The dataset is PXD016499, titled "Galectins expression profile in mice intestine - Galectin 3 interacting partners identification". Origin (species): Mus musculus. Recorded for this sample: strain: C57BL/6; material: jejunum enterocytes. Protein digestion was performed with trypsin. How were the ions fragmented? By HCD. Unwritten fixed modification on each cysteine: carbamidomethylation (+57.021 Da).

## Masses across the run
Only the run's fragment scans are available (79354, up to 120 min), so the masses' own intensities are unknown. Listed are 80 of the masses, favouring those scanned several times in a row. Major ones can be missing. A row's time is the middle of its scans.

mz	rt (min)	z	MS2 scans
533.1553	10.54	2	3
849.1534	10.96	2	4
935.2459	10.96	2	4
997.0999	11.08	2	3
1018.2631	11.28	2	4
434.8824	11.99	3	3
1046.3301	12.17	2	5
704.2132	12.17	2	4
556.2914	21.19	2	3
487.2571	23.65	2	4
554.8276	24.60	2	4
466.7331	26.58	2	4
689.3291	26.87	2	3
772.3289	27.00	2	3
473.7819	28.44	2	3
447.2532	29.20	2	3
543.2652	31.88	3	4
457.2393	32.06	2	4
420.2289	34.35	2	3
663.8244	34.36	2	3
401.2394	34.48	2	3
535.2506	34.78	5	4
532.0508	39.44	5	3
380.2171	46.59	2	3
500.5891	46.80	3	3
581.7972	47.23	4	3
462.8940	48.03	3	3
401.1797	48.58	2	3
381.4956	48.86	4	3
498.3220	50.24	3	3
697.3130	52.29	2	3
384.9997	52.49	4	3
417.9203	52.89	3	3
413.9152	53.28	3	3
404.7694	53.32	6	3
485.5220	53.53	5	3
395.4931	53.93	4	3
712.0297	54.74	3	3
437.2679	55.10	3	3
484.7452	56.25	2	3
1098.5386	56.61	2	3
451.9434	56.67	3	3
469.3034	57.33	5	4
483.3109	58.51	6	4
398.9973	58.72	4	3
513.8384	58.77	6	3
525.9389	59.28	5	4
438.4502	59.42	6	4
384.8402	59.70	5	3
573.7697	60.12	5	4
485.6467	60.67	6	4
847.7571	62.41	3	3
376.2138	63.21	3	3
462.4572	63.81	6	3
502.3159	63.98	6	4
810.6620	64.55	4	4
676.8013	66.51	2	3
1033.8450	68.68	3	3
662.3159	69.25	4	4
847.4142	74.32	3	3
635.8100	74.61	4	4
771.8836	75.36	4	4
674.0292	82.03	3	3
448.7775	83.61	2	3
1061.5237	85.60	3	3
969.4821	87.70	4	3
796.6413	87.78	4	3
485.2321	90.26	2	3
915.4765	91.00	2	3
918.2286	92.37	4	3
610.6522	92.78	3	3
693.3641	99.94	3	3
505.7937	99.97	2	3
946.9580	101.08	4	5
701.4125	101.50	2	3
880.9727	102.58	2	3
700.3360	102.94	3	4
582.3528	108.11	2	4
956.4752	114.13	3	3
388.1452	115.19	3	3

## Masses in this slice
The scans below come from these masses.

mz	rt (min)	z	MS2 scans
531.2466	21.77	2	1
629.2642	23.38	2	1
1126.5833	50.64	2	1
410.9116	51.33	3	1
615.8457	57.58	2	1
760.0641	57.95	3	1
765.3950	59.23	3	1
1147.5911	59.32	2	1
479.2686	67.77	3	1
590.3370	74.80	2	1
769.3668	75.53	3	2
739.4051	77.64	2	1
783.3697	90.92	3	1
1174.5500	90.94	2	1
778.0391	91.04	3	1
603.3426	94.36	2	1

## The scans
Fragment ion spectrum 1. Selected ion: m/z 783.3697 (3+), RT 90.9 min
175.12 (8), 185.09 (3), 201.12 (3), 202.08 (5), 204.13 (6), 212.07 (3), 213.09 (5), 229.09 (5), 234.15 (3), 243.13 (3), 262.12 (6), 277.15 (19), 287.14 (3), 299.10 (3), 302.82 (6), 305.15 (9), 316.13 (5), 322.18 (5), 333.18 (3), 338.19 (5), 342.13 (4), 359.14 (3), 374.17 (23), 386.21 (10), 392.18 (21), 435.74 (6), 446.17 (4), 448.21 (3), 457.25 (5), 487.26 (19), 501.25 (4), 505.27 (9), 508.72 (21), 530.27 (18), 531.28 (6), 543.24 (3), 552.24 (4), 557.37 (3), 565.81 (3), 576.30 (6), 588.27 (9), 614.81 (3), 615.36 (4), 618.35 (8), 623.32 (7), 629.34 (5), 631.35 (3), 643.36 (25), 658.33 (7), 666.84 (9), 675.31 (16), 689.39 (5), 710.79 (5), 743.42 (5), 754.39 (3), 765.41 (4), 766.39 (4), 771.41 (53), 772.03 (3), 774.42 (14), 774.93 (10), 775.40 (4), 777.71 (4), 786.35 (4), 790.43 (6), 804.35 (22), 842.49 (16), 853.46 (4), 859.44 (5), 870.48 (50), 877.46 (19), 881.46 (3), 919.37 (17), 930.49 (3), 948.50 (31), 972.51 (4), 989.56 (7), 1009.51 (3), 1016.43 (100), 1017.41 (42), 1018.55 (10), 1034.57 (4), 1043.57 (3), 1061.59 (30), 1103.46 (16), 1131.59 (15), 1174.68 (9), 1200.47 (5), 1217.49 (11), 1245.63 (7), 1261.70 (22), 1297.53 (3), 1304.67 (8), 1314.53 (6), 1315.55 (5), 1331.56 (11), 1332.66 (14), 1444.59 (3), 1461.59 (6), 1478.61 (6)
Fragment ions:
| m/z | ion |
|---|---|
| 175.12 | y1 |
| 338.19 | y2 |
| 501.25 | y3 |
| 588.27 | y4 |
| 675.31 | y5 |
| 804.35 | y6 |
| 919.37 | y7 |
| 1016.43 | y8 |
| 508.72 | y8^2 |
| 1103.46 | y9 |
| 552.24 | y9^2 |
| 1217.49 | y10 |
| 1331.56 | y11 |
| 1478.61 | y12 |
| 530.27 | b4 |
| 643.36 | b5 |
| 322.18 | b5^2 |
| 771.41 | b6 |
| 386.21 | b6^2 |
| 870.48 | b7 |
| 435.74 | b7^2 |
| 1131.59 | b9 |
| 1245.63 | b10 |
| 623.32 | b10^2 |
| 1332.66 | b11 |
| 666.84 | b11^2 |
| 786.35 | y6-H2O |
| 543.24 | y9-H2O^2 |
| 1200.47 | y10-NH3 |
| 1314.53 | y11-NH3 |
| 1461.59 | y12-NH3 |
| 754.39 | b6-NH3 |
| 853.46 | b7-NH3 |
| 614.81 | b10-NH3^2 |
| 658.33 | b11-NH3^2 |
| 615.36 | a5 |
| 743.42 | a6 |
| 842.49 | a7 |
| 1304.67 | a11 |
| 185.09 | internal-SP |
| 202.08 | internal-NS |
| 213.09 | internal-PD |
| 229.09 | internal-NN |
| 262.12 | internal-FN |
| 316.13 | internal-NNS |
| 342.13 | internal-PDE |
Top hit: [+42.0106]-RSPFLQVFNNSPDESSYYR
Match probability: 0.75
Other possibilities: none close

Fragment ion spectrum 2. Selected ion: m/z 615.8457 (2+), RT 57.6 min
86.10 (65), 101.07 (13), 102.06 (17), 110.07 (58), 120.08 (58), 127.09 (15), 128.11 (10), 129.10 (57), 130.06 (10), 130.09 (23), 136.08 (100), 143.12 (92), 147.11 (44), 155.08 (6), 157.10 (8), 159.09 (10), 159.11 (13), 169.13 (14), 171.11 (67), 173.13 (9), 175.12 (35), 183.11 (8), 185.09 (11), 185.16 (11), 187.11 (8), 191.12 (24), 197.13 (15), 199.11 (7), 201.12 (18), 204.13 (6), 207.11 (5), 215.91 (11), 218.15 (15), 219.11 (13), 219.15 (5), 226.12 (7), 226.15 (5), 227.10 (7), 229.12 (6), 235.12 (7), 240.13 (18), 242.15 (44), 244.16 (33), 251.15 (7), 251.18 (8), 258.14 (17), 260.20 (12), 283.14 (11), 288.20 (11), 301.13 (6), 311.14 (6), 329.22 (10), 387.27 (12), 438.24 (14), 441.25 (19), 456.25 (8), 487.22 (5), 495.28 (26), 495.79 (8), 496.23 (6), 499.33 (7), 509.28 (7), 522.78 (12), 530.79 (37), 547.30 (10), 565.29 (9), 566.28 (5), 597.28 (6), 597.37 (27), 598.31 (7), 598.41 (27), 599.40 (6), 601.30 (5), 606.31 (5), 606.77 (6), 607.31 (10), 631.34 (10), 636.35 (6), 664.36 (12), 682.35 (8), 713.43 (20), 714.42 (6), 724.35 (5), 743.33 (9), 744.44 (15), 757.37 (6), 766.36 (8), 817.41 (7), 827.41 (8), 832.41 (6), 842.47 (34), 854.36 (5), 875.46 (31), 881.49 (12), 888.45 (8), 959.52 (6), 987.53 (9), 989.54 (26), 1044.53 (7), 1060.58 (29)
Fragment ions:
| m/z | ion |
|---|---|
| 147.11 | y1 |
| 244.16 | y2 |
| 499.33 | y4 |
| 713.43 | y6 |
| 842.47 | y7 |
| 989.54 | y8 |
| 495.28 | y8^2 |
| 1060.58 | y9 |
| 530.79 | y9^2 |
| 171.11 | b2 |
| 242.15 | b3 |
| 888.45 | b8 |
| 987.53 | b9 |
| 129.10 | y1-H2O |
| 130.09 | y1-NH3 |
| 226.15 | y2-H2O |
| 143.12 | a2 |
| 86.10 | imm. L/I |
| 102.06 | imm. E |
| 120.08 | imm. F |
Top hit: GIAFEDVRVPK
Match probability: 0.99
Other possibilities: none close

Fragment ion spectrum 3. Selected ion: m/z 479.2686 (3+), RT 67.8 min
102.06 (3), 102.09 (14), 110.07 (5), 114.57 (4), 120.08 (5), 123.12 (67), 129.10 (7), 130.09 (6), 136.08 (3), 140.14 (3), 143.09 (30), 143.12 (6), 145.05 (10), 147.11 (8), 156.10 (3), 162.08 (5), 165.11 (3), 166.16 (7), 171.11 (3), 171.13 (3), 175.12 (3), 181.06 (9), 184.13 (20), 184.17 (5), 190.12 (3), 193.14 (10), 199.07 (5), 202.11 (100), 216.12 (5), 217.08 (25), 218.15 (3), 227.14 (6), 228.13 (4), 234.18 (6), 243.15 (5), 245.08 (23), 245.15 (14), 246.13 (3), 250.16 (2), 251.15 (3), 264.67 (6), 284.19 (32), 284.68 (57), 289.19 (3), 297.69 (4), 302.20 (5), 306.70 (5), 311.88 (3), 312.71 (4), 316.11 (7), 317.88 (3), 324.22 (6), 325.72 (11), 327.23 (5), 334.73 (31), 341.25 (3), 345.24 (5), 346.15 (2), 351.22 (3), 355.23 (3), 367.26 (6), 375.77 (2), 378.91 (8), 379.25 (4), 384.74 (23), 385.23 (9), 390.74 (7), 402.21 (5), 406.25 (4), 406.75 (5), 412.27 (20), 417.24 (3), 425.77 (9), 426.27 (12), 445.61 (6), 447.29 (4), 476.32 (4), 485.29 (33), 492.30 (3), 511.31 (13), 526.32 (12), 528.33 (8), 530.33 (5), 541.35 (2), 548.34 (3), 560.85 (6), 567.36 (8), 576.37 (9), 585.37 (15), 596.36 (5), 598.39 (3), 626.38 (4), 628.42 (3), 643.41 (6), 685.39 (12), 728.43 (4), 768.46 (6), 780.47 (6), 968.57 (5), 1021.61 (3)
Fragment ions:
| m/z | ion |
|---|---|
| 147.11 | y1 |
| 218.15 | y2 |
| 289.19 | y3 |
| 417.24 | y4 |
| 530.33 | y5 |
| 643.41 | y6 |
| 780.47 | y7 |
| 390.74 | y7^2 |
| 1021.61 | y10 |
| 511.31 | y10^2 |
| 560.85 | y11^2 |
| 596.36 | y12^2 |
| 245.08 | b2 |
| 316.11 | b3 |
| 129.10 | y1-H2O |
| 130.09 | y1-NH3 |
| 217.08 | a2 |
| 102.06 | imm. E |
| 110.07 | imm. H |
Top hit: DEAVGALHLIQAAK
Match probability: 0.90
Other possibilities: none close

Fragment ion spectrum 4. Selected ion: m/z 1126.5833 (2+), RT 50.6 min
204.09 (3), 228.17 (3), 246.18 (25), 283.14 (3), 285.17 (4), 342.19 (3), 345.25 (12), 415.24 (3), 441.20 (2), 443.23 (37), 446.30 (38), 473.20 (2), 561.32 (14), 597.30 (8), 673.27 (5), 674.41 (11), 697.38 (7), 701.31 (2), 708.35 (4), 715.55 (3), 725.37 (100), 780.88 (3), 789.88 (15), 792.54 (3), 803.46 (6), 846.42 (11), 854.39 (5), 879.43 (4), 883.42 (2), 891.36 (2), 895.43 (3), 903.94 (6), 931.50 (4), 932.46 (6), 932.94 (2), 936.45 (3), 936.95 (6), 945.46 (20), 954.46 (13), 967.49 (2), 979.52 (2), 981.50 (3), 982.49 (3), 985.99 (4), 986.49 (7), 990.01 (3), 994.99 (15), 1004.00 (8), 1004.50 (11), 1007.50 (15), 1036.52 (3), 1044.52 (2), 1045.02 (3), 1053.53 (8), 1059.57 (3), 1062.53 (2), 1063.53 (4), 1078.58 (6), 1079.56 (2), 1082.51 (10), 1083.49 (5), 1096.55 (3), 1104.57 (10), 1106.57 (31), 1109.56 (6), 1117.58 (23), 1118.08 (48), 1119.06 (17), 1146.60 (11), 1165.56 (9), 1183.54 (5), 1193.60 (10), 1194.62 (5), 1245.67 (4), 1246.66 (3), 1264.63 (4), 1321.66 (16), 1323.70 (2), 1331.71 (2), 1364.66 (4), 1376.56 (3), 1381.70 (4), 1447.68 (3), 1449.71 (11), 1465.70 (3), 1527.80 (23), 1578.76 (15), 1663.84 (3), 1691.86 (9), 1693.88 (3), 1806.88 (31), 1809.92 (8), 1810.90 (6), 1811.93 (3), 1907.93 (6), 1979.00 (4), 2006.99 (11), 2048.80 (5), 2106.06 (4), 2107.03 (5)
Fragment ions:
| m/z | ion |
|---|---|
| 246.18 | y2 |
| 345.25 | y3 |
| 446.30 | y4 |
| 561.32 | y5 |
| 674.41 | y6 |
| 803.46 | y7 |
| 931.50 | y8 |
| 1059.57 | y9 |
| 1146.60 | y10 |
| 1245.67 | y11 |
| 1527.80 | y14 |
| 1809.92 | y17 |
| 285.17 | b3 |
| 342.19 | b4 |
| 443.23 | b5 |
| 597.30 | b7 |
| 725.37 | b8 |
| 879.43 | b10 |
| 1007.50 | b11 |
| 1106.57 | b12 |
| 1193.60 | b13 |
| 1321.66 | b14 |
| 1449.71 | b15 |
| 1578.76 | b16 |
| 789.88 | b16^2 |
| 1691.86 | b17 |
| 846.42 | b17^2 |
| 1806.88 | b18 |
| 903.94 | b18^2 |
| 1907.93 | b19 |
| 954.46 | b19^2 |
| 2006.99 | b20 |
| 1004.00 | b20^2 |
| 2106.06 | b21 |
| 1053.53 | b21^2 |
| 228.17 | y2-H2O |
| 708.35 | b8-NH3 |
| 780.88 | b16-H2O^2 |
| 895.43 | b18-NH3^2 |
| 945.46 | b19-H2O^2 |
| 994.99 | b20-H2O^2 |
| 1044.52 | b21-H2O^2 |
| 1045.02 | b21-NH3^2 |
| 415.24 | a5 |
| 697.38 | a8 |
| 1663.84 | a17 |
| 1979.00 | a20 |
| 1117.58 | precursor-H2O^2 |
| 1118.08 | precursor-NH3^2 |
| 283.14 | internal-PGQ |
| 473.20 | internal-SQQE |
| 1004.50 | b20^2 isotope |
Top hit: RGAGTPGQPGQVSQQELDTVVK
Match probability: 0.99
Other possibilities: none close

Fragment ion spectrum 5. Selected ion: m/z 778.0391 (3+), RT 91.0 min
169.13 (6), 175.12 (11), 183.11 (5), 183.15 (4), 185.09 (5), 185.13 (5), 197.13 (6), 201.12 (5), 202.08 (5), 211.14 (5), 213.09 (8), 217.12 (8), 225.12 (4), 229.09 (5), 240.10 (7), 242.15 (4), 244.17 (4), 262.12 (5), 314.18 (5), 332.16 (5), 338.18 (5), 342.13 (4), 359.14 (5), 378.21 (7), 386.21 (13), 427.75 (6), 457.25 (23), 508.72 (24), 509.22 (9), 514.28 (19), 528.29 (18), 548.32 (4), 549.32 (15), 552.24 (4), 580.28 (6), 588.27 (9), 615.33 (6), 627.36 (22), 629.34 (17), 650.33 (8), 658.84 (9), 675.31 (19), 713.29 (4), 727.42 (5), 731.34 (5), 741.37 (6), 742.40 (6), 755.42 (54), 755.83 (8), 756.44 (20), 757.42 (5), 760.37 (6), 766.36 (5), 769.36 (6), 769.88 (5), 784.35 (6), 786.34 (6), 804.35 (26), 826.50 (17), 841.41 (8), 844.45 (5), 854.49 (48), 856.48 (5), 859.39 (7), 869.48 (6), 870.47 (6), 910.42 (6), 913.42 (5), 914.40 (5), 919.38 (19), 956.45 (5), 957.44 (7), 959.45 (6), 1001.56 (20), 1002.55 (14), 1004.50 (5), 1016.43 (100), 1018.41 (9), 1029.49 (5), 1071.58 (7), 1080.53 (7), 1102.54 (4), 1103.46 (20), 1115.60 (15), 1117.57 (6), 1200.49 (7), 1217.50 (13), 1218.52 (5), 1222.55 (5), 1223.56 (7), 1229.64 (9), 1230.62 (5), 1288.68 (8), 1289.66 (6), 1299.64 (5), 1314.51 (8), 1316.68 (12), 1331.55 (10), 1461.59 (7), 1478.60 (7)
Fragment ions:
| m/z | ion |
|---|---|
| 175.12 | y1 |
| 338.18 | y2 |
| 588.27 | y4 |
| 675.31 | y5 |
| 804.35 | y6 |
| 919.38 | y7 |
| 1016.43 | y8 |
| 508.72 | y8^2 |
| 1103.46 | y9 |
| 552.24 | y9^2 |
| 1217.50 | y10 |
| 1331.55 | y11 |
| 1478.60 | y12 |
| 514.28 | b4 |
| 627.36 | b5 |
| 314.18 | b5^2 |
| 755.42 | b6 |
| 378.21 | b6^2 |
| 854.49 | b7 |
| 427.75 | b7^2 |
| 1001.56 | b8 |
| 1115.60 | b9 |
| 1229.64 | b10 |
| 615.33 | b10^2 |
| 1316.68 | b11 |
| 658.84 | b11^2 |
| 786.34 | y6-H2O |
| 1200.49 | y10-NH3 |
| 1314.51 | y11-NH3 |
| 1461.59 | y12-NH3 |
| 1299.64 | b11-NH3 |
| 650.33 | b11-NH3^2 |
| 727.42 | a6 |
| 826.50 | a7 |
| 1288.68 | a11 |
| 185.09 | internal-SP |
| 202.08 | internal-NS |
| 213.09 | internal-PD |
| 229.09 | internal-NN |
| 242.15 | internal-LQ |
| 262.12 | internal-FN |
| 342.13 | internal-PDE |
Top hit: [+26.0157]-RSPFLQVFNNSPDESSYYR
Match probability: 0.60
Other possibilities: none close

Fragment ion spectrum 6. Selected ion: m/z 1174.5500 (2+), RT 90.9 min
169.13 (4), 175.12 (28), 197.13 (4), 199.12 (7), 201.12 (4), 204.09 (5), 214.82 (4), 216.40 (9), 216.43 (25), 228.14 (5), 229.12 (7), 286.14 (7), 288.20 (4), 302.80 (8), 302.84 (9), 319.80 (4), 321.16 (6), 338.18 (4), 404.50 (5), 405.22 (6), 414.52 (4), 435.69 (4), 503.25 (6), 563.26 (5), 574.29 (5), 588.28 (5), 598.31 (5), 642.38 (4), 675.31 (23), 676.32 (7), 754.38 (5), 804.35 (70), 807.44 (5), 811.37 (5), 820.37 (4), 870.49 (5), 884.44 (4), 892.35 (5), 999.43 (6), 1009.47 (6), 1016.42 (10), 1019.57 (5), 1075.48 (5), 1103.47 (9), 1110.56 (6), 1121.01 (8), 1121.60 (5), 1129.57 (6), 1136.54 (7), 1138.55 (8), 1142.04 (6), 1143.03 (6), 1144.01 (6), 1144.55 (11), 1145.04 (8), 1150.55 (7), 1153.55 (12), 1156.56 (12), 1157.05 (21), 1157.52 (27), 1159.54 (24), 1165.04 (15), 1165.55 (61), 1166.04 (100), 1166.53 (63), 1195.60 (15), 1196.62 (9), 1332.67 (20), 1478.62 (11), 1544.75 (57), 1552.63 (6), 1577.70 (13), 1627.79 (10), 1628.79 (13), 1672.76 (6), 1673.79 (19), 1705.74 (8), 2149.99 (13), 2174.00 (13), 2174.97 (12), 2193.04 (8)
Fragment ions:
| m/z | ion |
|---|---|
| 175.12 | y1 |
| 338.18 | y2 |
| 588.28 | y4 |
| 675.31 | y5 |
| 804.35 | y6 |
| 1016.42 | y8 |
| 1103.47 | y9 |
| 1478.62 | y12 |
| 1577.70 | y13 |
| 1705.74 | y14 |
| 2149.99 | y18 |
| 1075.48 | y18^2 |
| 199.12 | b1 |
| 870.49 | b7 |
| 1332.67 | b11 |
| 1544.75 | b13 |
| 1673.79 | b14 |
| 2174.00 | b18 |
| 321.16 | y2-NH3 |
| 754.38 | b6-NH3 |
| 1165.55 | precursor-H2O^2 |
| 1166.04 | precursor-NH3^2 |
| 228.14 | internal-QV |
Top hit: [+42.0106]-RSPFLQVFNNSPDESSYYR
Match probability: 0.85
Other possibilities: none close

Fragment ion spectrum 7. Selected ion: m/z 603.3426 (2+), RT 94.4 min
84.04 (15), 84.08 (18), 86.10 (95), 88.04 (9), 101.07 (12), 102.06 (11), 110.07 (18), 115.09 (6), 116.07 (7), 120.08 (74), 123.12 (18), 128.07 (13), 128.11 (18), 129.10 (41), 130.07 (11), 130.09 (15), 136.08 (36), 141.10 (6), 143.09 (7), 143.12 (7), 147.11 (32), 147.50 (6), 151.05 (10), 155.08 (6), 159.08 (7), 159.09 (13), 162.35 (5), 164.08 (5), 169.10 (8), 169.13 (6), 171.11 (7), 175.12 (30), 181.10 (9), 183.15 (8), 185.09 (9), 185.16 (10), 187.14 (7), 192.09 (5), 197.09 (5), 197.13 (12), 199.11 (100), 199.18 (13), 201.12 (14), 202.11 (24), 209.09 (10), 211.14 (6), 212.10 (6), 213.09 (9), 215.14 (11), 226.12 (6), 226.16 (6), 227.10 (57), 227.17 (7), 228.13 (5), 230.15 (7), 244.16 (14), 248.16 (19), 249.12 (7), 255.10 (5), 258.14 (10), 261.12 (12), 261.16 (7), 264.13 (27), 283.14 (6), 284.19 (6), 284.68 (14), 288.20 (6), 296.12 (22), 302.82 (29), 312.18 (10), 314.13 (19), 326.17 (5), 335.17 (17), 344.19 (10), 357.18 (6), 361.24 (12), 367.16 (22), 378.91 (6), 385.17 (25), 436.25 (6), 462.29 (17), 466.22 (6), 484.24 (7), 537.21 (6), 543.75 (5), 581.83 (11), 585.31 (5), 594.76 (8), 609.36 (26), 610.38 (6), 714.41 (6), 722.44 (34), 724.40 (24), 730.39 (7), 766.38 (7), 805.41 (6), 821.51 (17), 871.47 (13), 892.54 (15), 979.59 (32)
Fragment ions:
| m/z | ion |
|---|---|
| 147.11 | y1 |
| 248.16 | y2 |
| 361.24 | y3 |
| 462.29 | y4 |
| 609.36 | y5 |
| 722.44 | y6 |
| 821.51 | y7 |
| 892.54 | y8 |
| 979.59 | y9 |
| 227.10 | b2 |
| 314.13 | b3 |
| 385.17 | b4 |
| 484.24 | b5 |
| 129.10 | y1-H2O |
| 130.09 | y1-NH3 |
| 230.15 | y2-H2O |
| 209.09 | b2-H2O |
| 296.12 | b3-H2O |
| 367.16 | b4-H2O |
| 128.07 | a1 |
| 199.11 | a2 |
| 357.18 | a4 |
| 143.12 | internal-AV-CO |
| 159.08 | internal-AS |
| 171.11 | internal-AV |
| 187.14 | internal-TI-CO |
| 197.13 | internal-TI-H2O |
| 215.14 | internal-TI |
| 249.12 | internal-FT |
| 258.14 | internal-SAV |
| 84.04 | imm. E-H2O |
| 84.08 | imm. K-NH3 |
| 86.10 | imm. L/I |
| 102.06 | imm. E |
| 120.08 | imm. F |
Top hit: [+26.0157]-EASAVLFTITK
Match probability: 0.90
Other possibilities: none close

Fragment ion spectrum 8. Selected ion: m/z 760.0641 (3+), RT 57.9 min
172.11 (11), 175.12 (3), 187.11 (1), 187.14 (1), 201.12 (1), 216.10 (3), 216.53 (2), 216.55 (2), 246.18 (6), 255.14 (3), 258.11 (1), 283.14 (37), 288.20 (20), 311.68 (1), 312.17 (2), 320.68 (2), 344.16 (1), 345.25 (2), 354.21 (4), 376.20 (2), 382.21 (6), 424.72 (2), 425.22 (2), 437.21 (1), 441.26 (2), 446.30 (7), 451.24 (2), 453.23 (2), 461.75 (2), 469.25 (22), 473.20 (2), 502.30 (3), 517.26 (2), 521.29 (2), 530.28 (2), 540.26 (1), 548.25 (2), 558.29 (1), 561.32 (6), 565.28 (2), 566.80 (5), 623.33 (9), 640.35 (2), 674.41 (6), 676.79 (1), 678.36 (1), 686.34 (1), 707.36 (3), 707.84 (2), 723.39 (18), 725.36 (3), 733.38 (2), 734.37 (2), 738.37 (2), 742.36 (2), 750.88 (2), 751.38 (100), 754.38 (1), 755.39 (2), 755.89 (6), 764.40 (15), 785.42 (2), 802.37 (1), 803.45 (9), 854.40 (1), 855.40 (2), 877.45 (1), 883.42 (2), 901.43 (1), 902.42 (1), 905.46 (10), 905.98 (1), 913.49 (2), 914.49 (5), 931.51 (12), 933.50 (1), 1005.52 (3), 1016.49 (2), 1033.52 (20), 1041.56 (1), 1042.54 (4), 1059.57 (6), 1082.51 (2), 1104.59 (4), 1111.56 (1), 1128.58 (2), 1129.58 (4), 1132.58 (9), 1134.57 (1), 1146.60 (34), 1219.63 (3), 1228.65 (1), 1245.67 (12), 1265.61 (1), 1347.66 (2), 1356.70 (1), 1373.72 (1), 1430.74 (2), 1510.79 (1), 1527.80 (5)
Compared with scan 4, this peptide measures about 26.02 Da heavier. Shared peaks include that scan's y5, y6, y7, y8, y9, y10, y11 and y14. Shifted by that mass: that scan's b5 to 469.25, b7 to 623.33, b8 to 751.38, b10 to 905.46, b11 to 1033.52.
Fragment ions:
| m/z | ion |
|---|---|
| 246.18 | y2 |
| 345.25 | y3 |
| 446.30 | y4 |
| 561.32 | y5 |
| 674.41 | y6 |
| 803.45 | y7 |
| 931.51 | y8 |
| 1059.57 | y9 |
| 530.28 | y9^2 |
| 1146.60 | y10 |
| 1245.67 | y11 |
| 1373.72 | y12 |
| 1430.74 | y13 |
| 1527.80 | y14 |
| 764.40 | y14^2 |
| 469.25 | b5 |
| 623.33 | b7 |
| 312.17 | b7^2 |
| 751.38 | b8 |
| 376.20 | b8^2 |
| 424.72 | b9^2 |
| 905.46 | b10 |
| 453.23 | b10^2 |
| 1033.52 | b11 |
| 517.26 | b11^2 |
| 1132.58 | b12 |
| 566.80 | b12^2 |
| 1219.63 | b13 |
| 1347.66 | b14 |
| 738.37 | b15^2 |
| 913.49 | y8-H2O |
| 914.49 | y8-NH3 |
| 1041.56 | y9-H2O |
| 1042.54 | y9-NH3 |
| 521.29 | y9-H2O^2 |
| 1128.58 | y10-H2O |
| 1129.58 | y10-NH3 |
| 1228.65 | y11-NH3 |
| 1356.70 | y12-NH3 |
| 678.36 | y12-H2O^2 |
| 707.36 | y13-NH3^2 |
| 755.39 | y14-H2O^2 |
| 755.89 | y14-NH3^2 |
| 451.24 | b5-H2O |
| 733.38 | b8-H2O |
| 734.37 | b8-NH3 |
| 1016.49 | b11-NH3 |
| 558.29 | b12-NH3^2 |
| 441.26 | a5 |
| 723.39 | a8 |
| 1005.52 | a11 |
| 1104.59 | a12 |
| 187.11 | internal-VS |
| 201.12 | internal-TV |
| 216.10 | internal-SQ |
| 258.11 | internal-QE |
| 283.14 | internal-PGQ |
| 344.16 | internal-SQQ |
| 382.21 | internal-PGQV |
| 437.21 | internal-PGQPG |
Top hit: [+26.0157]-RGAGTPGQPGQVSQQELDTVVK
Match probability: 0.75
Other possibilities: none close

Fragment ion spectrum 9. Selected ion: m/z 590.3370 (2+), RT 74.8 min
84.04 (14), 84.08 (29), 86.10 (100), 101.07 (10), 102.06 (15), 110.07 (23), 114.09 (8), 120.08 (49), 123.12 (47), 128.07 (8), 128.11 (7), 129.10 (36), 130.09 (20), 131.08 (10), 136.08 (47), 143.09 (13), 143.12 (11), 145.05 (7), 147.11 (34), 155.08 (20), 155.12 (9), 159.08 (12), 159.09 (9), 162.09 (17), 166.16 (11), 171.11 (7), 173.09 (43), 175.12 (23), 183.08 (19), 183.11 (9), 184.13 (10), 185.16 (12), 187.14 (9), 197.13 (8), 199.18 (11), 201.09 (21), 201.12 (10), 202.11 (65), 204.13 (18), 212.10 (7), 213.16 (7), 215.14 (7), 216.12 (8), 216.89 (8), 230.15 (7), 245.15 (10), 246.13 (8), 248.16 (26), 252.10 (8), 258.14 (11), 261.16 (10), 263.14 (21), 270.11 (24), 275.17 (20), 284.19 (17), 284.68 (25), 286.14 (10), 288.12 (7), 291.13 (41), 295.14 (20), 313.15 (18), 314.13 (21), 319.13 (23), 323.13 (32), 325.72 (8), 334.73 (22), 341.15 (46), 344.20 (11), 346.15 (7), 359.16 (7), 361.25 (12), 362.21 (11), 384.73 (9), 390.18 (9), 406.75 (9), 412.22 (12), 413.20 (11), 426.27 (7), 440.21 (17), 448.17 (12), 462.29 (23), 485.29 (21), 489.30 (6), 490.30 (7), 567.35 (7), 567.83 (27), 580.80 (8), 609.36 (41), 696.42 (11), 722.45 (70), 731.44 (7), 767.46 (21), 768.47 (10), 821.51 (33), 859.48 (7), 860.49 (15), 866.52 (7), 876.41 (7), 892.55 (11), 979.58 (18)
Relative to scan 7, this peptide measures about 26.01 Da lighter. The peaks in common include scan 7's y2, y3, y4, y5, y6, y7, y8 and y9. Moved by the same mass: scan 7's b2 to 201.09, b3 to 288.12, b4 to 359.16.
Fragment ions:
| m/z | ion |
|---|---|
| 147.11 | y1 |
| 248.16 | y2 |
| 361.25 | y3 |
| 462.29 | y4 |
| 609.36 | y5 |
| 722.45 | y6 |
| 821.51 | y7 |
| 892.55 | y8 |
| 979.58 | y9 |
| 201.09 | b2 |
| 288.12 | b3 |
| 359.16 | b4 |
| 129.10 | y1-H2O |
| 130.09 | y1-NH3 |
| 230.15 | y2-H2O |
| 183.08 | b2-H2O |
| 270.11 | b3-H2O |
| 341.15 | b4-H2O |
| 440.21 | b5-H2O |
| 102.06 | a1 |
| 173.09 | a2 |
| 258.14 | internal-SAV |
| 344.20 | internal-LFT-H2O |
| 362.21 | internal-LFT |
| 84.04 | imm. E-H2O |
| 84.08 | imm. K-NH3 |
| 86.10 | imm. L/I |
| 120.08 | imm. F |
Top hit: EASAVLFTITK
Match probability: 0.99
Other possibilities: none close

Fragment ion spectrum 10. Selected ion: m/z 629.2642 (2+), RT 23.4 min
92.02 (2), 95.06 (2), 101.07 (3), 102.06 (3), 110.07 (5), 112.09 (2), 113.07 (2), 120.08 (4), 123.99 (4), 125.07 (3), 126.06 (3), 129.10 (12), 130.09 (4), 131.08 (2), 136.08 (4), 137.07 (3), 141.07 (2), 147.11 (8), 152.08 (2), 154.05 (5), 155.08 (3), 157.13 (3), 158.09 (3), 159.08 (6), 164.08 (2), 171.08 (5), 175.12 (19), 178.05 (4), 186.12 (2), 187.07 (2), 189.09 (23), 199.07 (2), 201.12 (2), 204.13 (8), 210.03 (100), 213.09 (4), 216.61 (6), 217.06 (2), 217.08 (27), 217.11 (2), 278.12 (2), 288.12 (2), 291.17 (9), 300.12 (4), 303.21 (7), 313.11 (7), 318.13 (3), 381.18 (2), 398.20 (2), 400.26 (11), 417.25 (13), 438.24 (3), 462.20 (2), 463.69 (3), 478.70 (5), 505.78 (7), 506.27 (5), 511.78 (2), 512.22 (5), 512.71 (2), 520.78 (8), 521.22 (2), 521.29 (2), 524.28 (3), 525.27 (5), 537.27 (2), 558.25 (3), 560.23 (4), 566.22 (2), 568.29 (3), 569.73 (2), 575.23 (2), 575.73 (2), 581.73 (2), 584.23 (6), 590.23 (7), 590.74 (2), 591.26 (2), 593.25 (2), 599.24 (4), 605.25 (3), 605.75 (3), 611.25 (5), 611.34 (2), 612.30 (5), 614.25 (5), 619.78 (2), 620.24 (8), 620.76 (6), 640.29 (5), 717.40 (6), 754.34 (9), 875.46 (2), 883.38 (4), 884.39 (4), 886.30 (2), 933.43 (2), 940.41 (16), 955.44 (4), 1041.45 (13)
Fragment ions:
| m/z | ion |
|---|---|
| 147.11 | y1 |
| 204.13 | y2 |
| 291.17 | y3 |
| 438.24 | y4 |
| 525.27 | y5 |
| 640.29 | y6 |
| 754.34 | y7 |
| 883.38 | y8 |
| 940.41 | y9 |
| 1041.45 | y10 |
| 217.08 | b2 |
| 318.13 | b3 |
| 129.10 | y1-H2O |
| 130.09 | y1-NH3 |
| 186.12 | y2-H2O |
| 512.22 | y10-H2O^2 |
| 512.71 | y10-NH3^2 |
| 199.07 | b2-H2O |
| 300.12 | b3-H2O |
| 189.09 | a2 |
| 288.12 | internal-ETG |
| 102.06 | imm. E |
| 120.08 | imm. F |
Top hit: SETGENDSFSGK
Match probability: 0.99
Other possibilities: none close

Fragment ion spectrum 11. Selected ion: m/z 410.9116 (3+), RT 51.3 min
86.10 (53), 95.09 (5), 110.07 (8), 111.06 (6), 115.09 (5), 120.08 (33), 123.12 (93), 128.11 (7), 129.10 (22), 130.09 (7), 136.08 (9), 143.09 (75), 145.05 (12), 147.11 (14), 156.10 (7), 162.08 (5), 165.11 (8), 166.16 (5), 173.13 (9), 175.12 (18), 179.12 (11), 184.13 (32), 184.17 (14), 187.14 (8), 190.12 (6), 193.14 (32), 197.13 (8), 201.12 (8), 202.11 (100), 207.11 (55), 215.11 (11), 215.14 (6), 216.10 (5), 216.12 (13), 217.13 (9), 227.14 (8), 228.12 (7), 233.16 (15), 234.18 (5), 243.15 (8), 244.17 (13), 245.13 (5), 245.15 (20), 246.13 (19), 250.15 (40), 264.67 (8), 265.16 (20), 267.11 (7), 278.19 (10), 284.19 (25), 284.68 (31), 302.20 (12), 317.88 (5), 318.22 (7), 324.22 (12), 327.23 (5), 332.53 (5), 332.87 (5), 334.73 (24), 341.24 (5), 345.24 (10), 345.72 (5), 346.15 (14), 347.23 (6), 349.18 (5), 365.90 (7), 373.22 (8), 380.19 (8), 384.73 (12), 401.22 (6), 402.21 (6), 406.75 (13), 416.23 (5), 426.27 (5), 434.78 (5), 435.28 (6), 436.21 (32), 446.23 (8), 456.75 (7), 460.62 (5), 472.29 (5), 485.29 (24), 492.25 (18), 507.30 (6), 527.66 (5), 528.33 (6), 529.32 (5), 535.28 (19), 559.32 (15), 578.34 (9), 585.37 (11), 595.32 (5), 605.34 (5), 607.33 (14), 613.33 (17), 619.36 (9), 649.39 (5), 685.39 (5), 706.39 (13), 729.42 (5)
Fragment ions:
| m/z | ion |
|---|---|
| 175.12 | y1 |
| 349.18 | y3 |
| 436.21 | y4 |
| 535.28 | y5 |
| 373.22 | y7^2 |
| 559.32 | y10^2 |
| 485.29 | b9^2 |
| 245.13 | y2-NH3 |
| 86.10 | imm. L/I |
| 120.08 | imm. F |
Top hit: IKPFPLVSSSR
Match probability: 0.90
Other possibilities: none close

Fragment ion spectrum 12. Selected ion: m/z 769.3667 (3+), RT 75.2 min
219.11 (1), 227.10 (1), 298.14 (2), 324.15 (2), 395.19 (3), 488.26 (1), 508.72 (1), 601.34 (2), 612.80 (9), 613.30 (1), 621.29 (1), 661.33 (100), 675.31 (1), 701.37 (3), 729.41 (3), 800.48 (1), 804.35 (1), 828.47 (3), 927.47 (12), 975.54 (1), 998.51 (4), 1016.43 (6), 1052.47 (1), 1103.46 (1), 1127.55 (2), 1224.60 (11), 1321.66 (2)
Relative to scan 6, the neutral mass is about 42.01 Da lighter. The peaks in common include scan 6's y5, y6, y8 and y9. Moved by the same mass: that scan's b7 to 828.47.
Fragment ions:
| m/z | ion |
|---|---|
| 675.31 | y5 |
| 804.35 | y6 |
| 1016.43 | y8 |
| 508.72 | y8^2 |
| 1103.46 | y9 |
| 488.26 | b4 |
| 601.34 | b5 |
| 729.41 | b6 |
| 828.47 | b7 |
| 975.54 | b8 |
| 800.48 | a7 |
Top hit: RSPFLQVFNNSPDESSYYR
Match probability: 0.90
Other possibilities: none close

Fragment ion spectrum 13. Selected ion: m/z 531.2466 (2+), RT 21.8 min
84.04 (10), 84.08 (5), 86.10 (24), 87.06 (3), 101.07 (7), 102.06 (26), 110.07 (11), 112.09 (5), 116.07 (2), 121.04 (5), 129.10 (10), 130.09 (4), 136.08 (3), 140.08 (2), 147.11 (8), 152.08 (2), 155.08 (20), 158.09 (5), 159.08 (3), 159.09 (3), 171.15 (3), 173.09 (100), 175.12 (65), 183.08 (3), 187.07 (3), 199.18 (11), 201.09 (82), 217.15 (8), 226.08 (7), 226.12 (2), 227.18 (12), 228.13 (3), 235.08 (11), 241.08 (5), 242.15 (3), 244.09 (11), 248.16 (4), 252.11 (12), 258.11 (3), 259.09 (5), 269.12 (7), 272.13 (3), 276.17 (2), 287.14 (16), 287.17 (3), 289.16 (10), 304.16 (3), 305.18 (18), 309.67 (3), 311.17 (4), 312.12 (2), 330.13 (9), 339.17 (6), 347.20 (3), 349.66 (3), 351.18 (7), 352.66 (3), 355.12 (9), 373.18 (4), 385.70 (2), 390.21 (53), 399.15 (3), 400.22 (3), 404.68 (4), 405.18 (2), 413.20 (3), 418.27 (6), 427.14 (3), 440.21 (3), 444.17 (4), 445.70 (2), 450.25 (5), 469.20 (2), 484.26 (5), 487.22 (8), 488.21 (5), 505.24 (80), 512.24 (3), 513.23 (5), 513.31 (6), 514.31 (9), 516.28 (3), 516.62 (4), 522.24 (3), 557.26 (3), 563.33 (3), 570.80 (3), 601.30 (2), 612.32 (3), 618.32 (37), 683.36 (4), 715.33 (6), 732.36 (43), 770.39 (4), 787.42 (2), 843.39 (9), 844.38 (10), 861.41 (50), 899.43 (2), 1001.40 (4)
Fragment ions:
| m/z | ion |
|---|---|
| 175.12 | y1 |
| 289.16 | y2 |
| 390.21 | y3 |
| 505.24 | y4 |
| 618.32 | y5 |
| 309.67 | y5^2 |
| 732.36 | y6 |
| 861.41 | y7 |
| 201.09 | b2 |
| 330.13 | b3 |
| 444.17 | b4 |
| 557.26 | b5 |
| 158.09 | y1-NH3 |
| 272.13 | y2-NH3 |
| 373.18 | y3-NH3 |
| 487.22 | y4-H2O |
| 488.21 | y4-NH3 |
| 715.33 | y6-NH3 |
| 843.39 | y7-H2O |
| 844.38 | y7-NH3 |
| 183.08 | b2-H2O |
| 312.12 | b3-H2O |
| 427.14 | b4-NH3 |
| 173.09 | a2 |
| 522.24 | precursor-H2O^2 |
| 226.08 | internal-EN-H2O |
| 228.13 | internal-NL |
| 241.08 | internal-EE-H2O |
| 244.09 | internal-EN |
| 259.09 | internal-EE |
| 84.04 | imm. E-H2O |
| 86.10 | imm. L/I |
| 87.06 | imm. N |
| 102.06 | imm. E |
| 112.09 | imm. R-NH3 |
Top hit: AEENLDTNR
Match probability: 0.99
Other possibilities: none close

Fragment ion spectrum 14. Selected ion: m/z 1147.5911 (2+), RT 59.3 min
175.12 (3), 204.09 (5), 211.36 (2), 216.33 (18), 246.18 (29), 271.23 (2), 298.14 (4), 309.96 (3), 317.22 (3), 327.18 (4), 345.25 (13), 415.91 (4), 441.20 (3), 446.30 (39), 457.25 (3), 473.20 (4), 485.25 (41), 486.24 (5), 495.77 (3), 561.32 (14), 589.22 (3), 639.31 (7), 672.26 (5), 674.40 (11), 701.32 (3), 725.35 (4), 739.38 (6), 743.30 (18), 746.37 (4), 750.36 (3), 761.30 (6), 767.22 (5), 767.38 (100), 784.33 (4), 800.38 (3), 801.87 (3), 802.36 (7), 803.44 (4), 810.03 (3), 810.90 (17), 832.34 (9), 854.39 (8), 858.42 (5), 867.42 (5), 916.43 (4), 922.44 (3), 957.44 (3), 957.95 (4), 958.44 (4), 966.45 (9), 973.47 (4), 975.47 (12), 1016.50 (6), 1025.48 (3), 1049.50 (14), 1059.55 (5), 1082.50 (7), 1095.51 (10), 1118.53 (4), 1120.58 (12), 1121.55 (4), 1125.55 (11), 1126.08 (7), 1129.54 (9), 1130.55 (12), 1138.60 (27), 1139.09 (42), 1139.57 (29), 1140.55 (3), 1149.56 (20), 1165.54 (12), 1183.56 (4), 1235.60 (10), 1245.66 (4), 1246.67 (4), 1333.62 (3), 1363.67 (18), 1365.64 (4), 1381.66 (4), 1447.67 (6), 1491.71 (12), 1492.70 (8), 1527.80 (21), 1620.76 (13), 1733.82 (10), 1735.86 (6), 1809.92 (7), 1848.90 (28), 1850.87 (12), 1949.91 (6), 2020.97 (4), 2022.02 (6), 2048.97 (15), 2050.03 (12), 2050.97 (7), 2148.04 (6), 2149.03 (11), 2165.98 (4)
Compared with scan 4, the neutral mass is about 42.02 Da heavier. The peaks in common include scan 4's y4, y5, y6, y7, y9, y11, y14 and y17. Shifted by that mass: that scan's b3 to 327.18, b5 to 485.25, b7 to 639.31, b8 to 767.38, b11 to 1049.50.
Fragment ions:
| m/z | ion |
|---|---|
| 246.18 | y2 |
| 345.25 | y3 |
| 446.30 | y4 |
| 561.32 | y5 |
| 674.40 | y6 |
| 803.44 | y7 |
| 1059.55 | y9 |
| 1245.66 | y11 |
| 1527.80 | y14 |
| 1809.92 | y17 |
| 327.18 | b3 |
| 485.25 | b5 |
| 639.31 | b7 |
| 767.38 | b8 |
| 1049.50 | b11 |
| 1235.60 | b13 |
| 1363.67 | b14 |
| 1491.71 | b15 |
| 746.37 | b15^2 |
| 1620.76 | b16 |
| 810.90 | b16^2 |
| 1733.82 | b17 |
| 867.42 | b17^2 |
| 1848.90 | b18 |
| 1949.91 | b19 |
| 975.47 | b19^2 |
| 2048.97 | b20 |
| 2148.04 | b21 |
| 2022.02 | y20-NH3 |
| 750.36 | b8-NH3 |
| 1130.55 | b12-H2O |
| 801.87 | b16-H2O^2 |
| 802.36 | b16-NH3^2 |
| 858.42 | b17-H2O^2 |
| 916.43 | b18-NH3^2 |
| 966.45 | b19-H2O^2 |
| 1016.50 | b20-NH3^2 |
| 457.25 | a5 |
| 739.38 | a8 |
| 1138.60 | precursor-H2O^2 |
| 1139.09 | precursor-NH3^2 |
| 473.20 | internal-SQQE |
| 1246.67 | y11 isotope |
| 2149.03 | b21 isotope |
Top hit: [+42.0106]-RGAGTPGQPGQVSQQELDTVVK
Match probability: 0.65
Other possibilities: none close

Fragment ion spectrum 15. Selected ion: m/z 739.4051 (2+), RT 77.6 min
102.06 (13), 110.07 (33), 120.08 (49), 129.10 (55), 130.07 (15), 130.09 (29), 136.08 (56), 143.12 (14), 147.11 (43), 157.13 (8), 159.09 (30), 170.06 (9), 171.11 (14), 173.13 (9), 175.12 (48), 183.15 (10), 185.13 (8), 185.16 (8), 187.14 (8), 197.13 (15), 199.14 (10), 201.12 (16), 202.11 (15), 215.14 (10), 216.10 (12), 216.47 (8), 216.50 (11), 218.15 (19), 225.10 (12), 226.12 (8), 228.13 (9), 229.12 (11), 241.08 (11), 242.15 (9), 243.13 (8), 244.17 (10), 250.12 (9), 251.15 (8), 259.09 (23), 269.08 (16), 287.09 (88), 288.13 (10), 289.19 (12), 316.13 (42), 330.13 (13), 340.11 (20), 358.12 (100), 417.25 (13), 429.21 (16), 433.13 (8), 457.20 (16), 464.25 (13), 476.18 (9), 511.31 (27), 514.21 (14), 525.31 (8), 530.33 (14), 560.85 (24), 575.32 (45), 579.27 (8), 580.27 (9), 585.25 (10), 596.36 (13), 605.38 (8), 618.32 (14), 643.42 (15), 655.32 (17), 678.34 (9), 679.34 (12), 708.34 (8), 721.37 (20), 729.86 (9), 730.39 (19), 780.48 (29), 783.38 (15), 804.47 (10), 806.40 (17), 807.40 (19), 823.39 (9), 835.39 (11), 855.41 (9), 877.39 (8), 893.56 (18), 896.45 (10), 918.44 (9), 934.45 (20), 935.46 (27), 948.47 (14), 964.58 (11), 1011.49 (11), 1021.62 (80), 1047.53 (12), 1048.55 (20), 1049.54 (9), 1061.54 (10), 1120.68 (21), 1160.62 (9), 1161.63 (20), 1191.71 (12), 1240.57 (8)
Relative to scan 3, this peptide measures about 42.01 Da heavier. Recurring here: scan 3's y4, y5, y6, y7, y10, y10^2, y11^2 and y12^2. Shifted by that mass: scan 3's b2 to 287.09, b3 to 358.12.
Fragment ions:
| m/z | ion |
|---|---|
| 147.11 | y1 |
| 218.15 | y2 |
| 289.19 | y3 |
| 417.25 | y4 |
| 530.33 | y5 |
| 643.42 | y6 |
| 780.48 | y7 |
| 893.56 | y8 |
| 964.58 | y9 |
| 1021.62 | y10 |
| 511.31 | y10^2 |
| 1120.68 | y11 |
| 560.85 | y11^2 |
| 1191.71 | y12 |
| 596.36 | y12^2 |
| 287.09 | b2 |
| 358.12 | b3 |
| 457.20 | b4 |
| 514.21 | b5 |
| 585.25 | b6 |
| 835.39 | b8 |
| 948.47 | b9 |
| 129.10 | y1-H2O |
| 130.09 | y1-NH3 |
| 201.12 | y2-NH3 |
| 269.08 | b2-H2O |
| 340.11 | b3-H2O |
| 259.09 | a2 |
| 330.13 | a3 |
| 807.40 | a8 |
| 730.39 | precursor-H2O^2 |
| 143.12 | internal-AV-CO |
| 157.13 | internal-AL-CO |
| 171.11 | internal-AV |
| 185.13 | internal-AL |
| 228.13 | internal-AVG |
| 242.15 | internal-IQ |
| 251.15 | internal-LH |
| 102.06 | imm. E |
| 110.07 | imm. H |
Top hit: [+42.0106]-DEAVGALHLIQAAK
Match probability: 0.85
Other possibilities: none close

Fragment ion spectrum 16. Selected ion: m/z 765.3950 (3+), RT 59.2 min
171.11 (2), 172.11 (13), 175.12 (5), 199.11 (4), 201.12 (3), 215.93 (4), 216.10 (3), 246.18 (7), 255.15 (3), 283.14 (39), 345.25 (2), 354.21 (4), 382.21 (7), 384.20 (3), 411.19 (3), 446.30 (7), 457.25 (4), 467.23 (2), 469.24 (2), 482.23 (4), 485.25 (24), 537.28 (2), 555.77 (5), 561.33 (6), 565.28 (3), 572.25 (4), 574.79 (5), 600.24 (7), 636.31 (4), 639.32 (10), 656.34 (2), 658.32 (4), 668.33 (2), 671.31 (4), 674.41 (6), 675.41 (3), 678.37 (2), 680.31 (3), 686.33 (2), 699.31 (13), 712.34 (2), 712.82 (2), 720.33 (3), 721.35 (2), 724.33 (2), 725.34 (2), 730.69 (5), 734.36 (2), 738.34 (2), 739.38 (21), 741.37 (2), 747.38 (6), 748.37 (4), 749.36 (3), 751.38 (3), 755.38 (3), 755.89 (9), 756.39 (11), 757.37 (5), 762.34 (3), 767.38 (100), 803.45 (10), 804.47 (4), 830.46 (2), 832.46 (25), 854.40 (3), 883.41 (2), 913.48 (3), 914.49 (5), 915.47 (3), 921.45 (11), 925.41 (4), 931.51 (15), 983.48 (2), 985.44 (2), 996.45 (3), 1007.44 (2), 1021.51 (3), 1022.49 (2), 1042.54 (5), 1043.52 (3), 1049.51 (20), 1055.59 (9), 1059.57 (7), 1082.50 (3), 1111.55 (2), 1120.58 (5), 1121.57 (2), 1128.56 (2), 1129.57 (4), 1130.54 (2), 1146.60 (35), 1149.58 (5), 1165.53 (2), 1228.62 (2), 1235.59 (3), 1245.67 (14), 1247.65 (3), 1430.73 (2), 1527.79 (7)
Against scan 4, this peptide measures about 42.01 Da heavier. Recurring here: scan 4's y5, y6, y7, y8, y9, y10, y11 and y14. Shifted by that mass: scan 4's b4 to 384.20, b5 to 485.25, b7 to 639.32, b8 to 767.38, b10 to 921.45.
Fragment ions:
| m/z | ion |
|---|---|
| 246.18 | y2 |
| 345.25 | y3 |
| 446.30 | y4 |
| 561.33 | y5 |
| 674.41 | y6 |
| 803.45 | y7 |
| 931.51 | y8 |
| 1059.57 | y9 |
| 1146.60 | y10 |
| 1245.67 | y11 |
| 1527.79 | y14 |
| 384.20 | b4 |
| 485.25 | b5 |
| 639.32 | b7 |
| 767.38 | b8 |
| 921.45 | b10 |
| 1049.51 | b11 |
| 574.79 | b12^2 |
| 914.49 | y8-NH3 |
| 457.25 | y8-H2O^2 |
| 1042.54 | y9-NH3 |
| 1129.57 | y10-NH3 |
| 678.37 | y12-H2O^2 |
| 755.89 | y14-NH3^2 |
| 467.23 | b5-H2O |
| 283.14 | b6-NH3^2 |
| 739.38 | a8 |
| 1021.51 | a11 |
| 171.11 | internal-TP-CO |
| 199.11 | internal-TP |
| 201.12 | internal-TV |
| 216.10 | internal-SQ |
| 382.21 | internal-PGQV |
| 469.24 | internal-PGQVS |
| 756.39 | y14-NH3^2 isotope |
Top hit: [+42.0106]-RGAGTPGQPGQVSQQELDTVVK
Match probability: 0.80
Other possibilities: none close

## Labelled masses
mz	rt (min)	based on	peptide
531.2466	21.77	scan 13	AEENLDTNR
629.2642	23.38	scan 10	SETGENDSFSGK
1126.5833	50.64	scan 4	RGAGTPGQPGQVSQQELDTVVK
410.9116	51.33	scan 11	IKPFPLVSSSR
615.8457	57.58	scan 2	GIAFEDVRVPK
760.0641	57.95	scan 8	[+26.0157]-RGAGTPGQPGQVSQQELDTVVK (uncertain)
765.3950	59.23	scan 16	[+42.0106]-RGAGTPGQPGQVSQQELDTVVK (uncertain)
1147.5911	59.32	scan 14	[+42.0106]-RGAGTPGQPGQVSQQELDTVVK (uncertain)
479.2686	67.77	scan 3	DEAVGALHLIQAAK
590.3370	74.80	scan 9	EASAVLFTITK
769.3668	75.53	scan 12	RSPFLQVFNNSPDESSYYR
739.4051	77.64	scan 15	[+42.0106]-DEAVGALHLIQAAK
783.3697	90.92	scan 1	[+42.0106]-RSPFLQVFNNSPDESSYYR (uncertain)
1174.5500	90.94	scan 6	[+42.0106]-RSPFLQVFNNSPDESSYYR
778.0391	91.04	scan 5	[+26.0157]-RSPFLQVFNNSPDESSYYR (uncertain)
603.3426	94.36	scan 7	[+26.0157]-EASAVLFTITK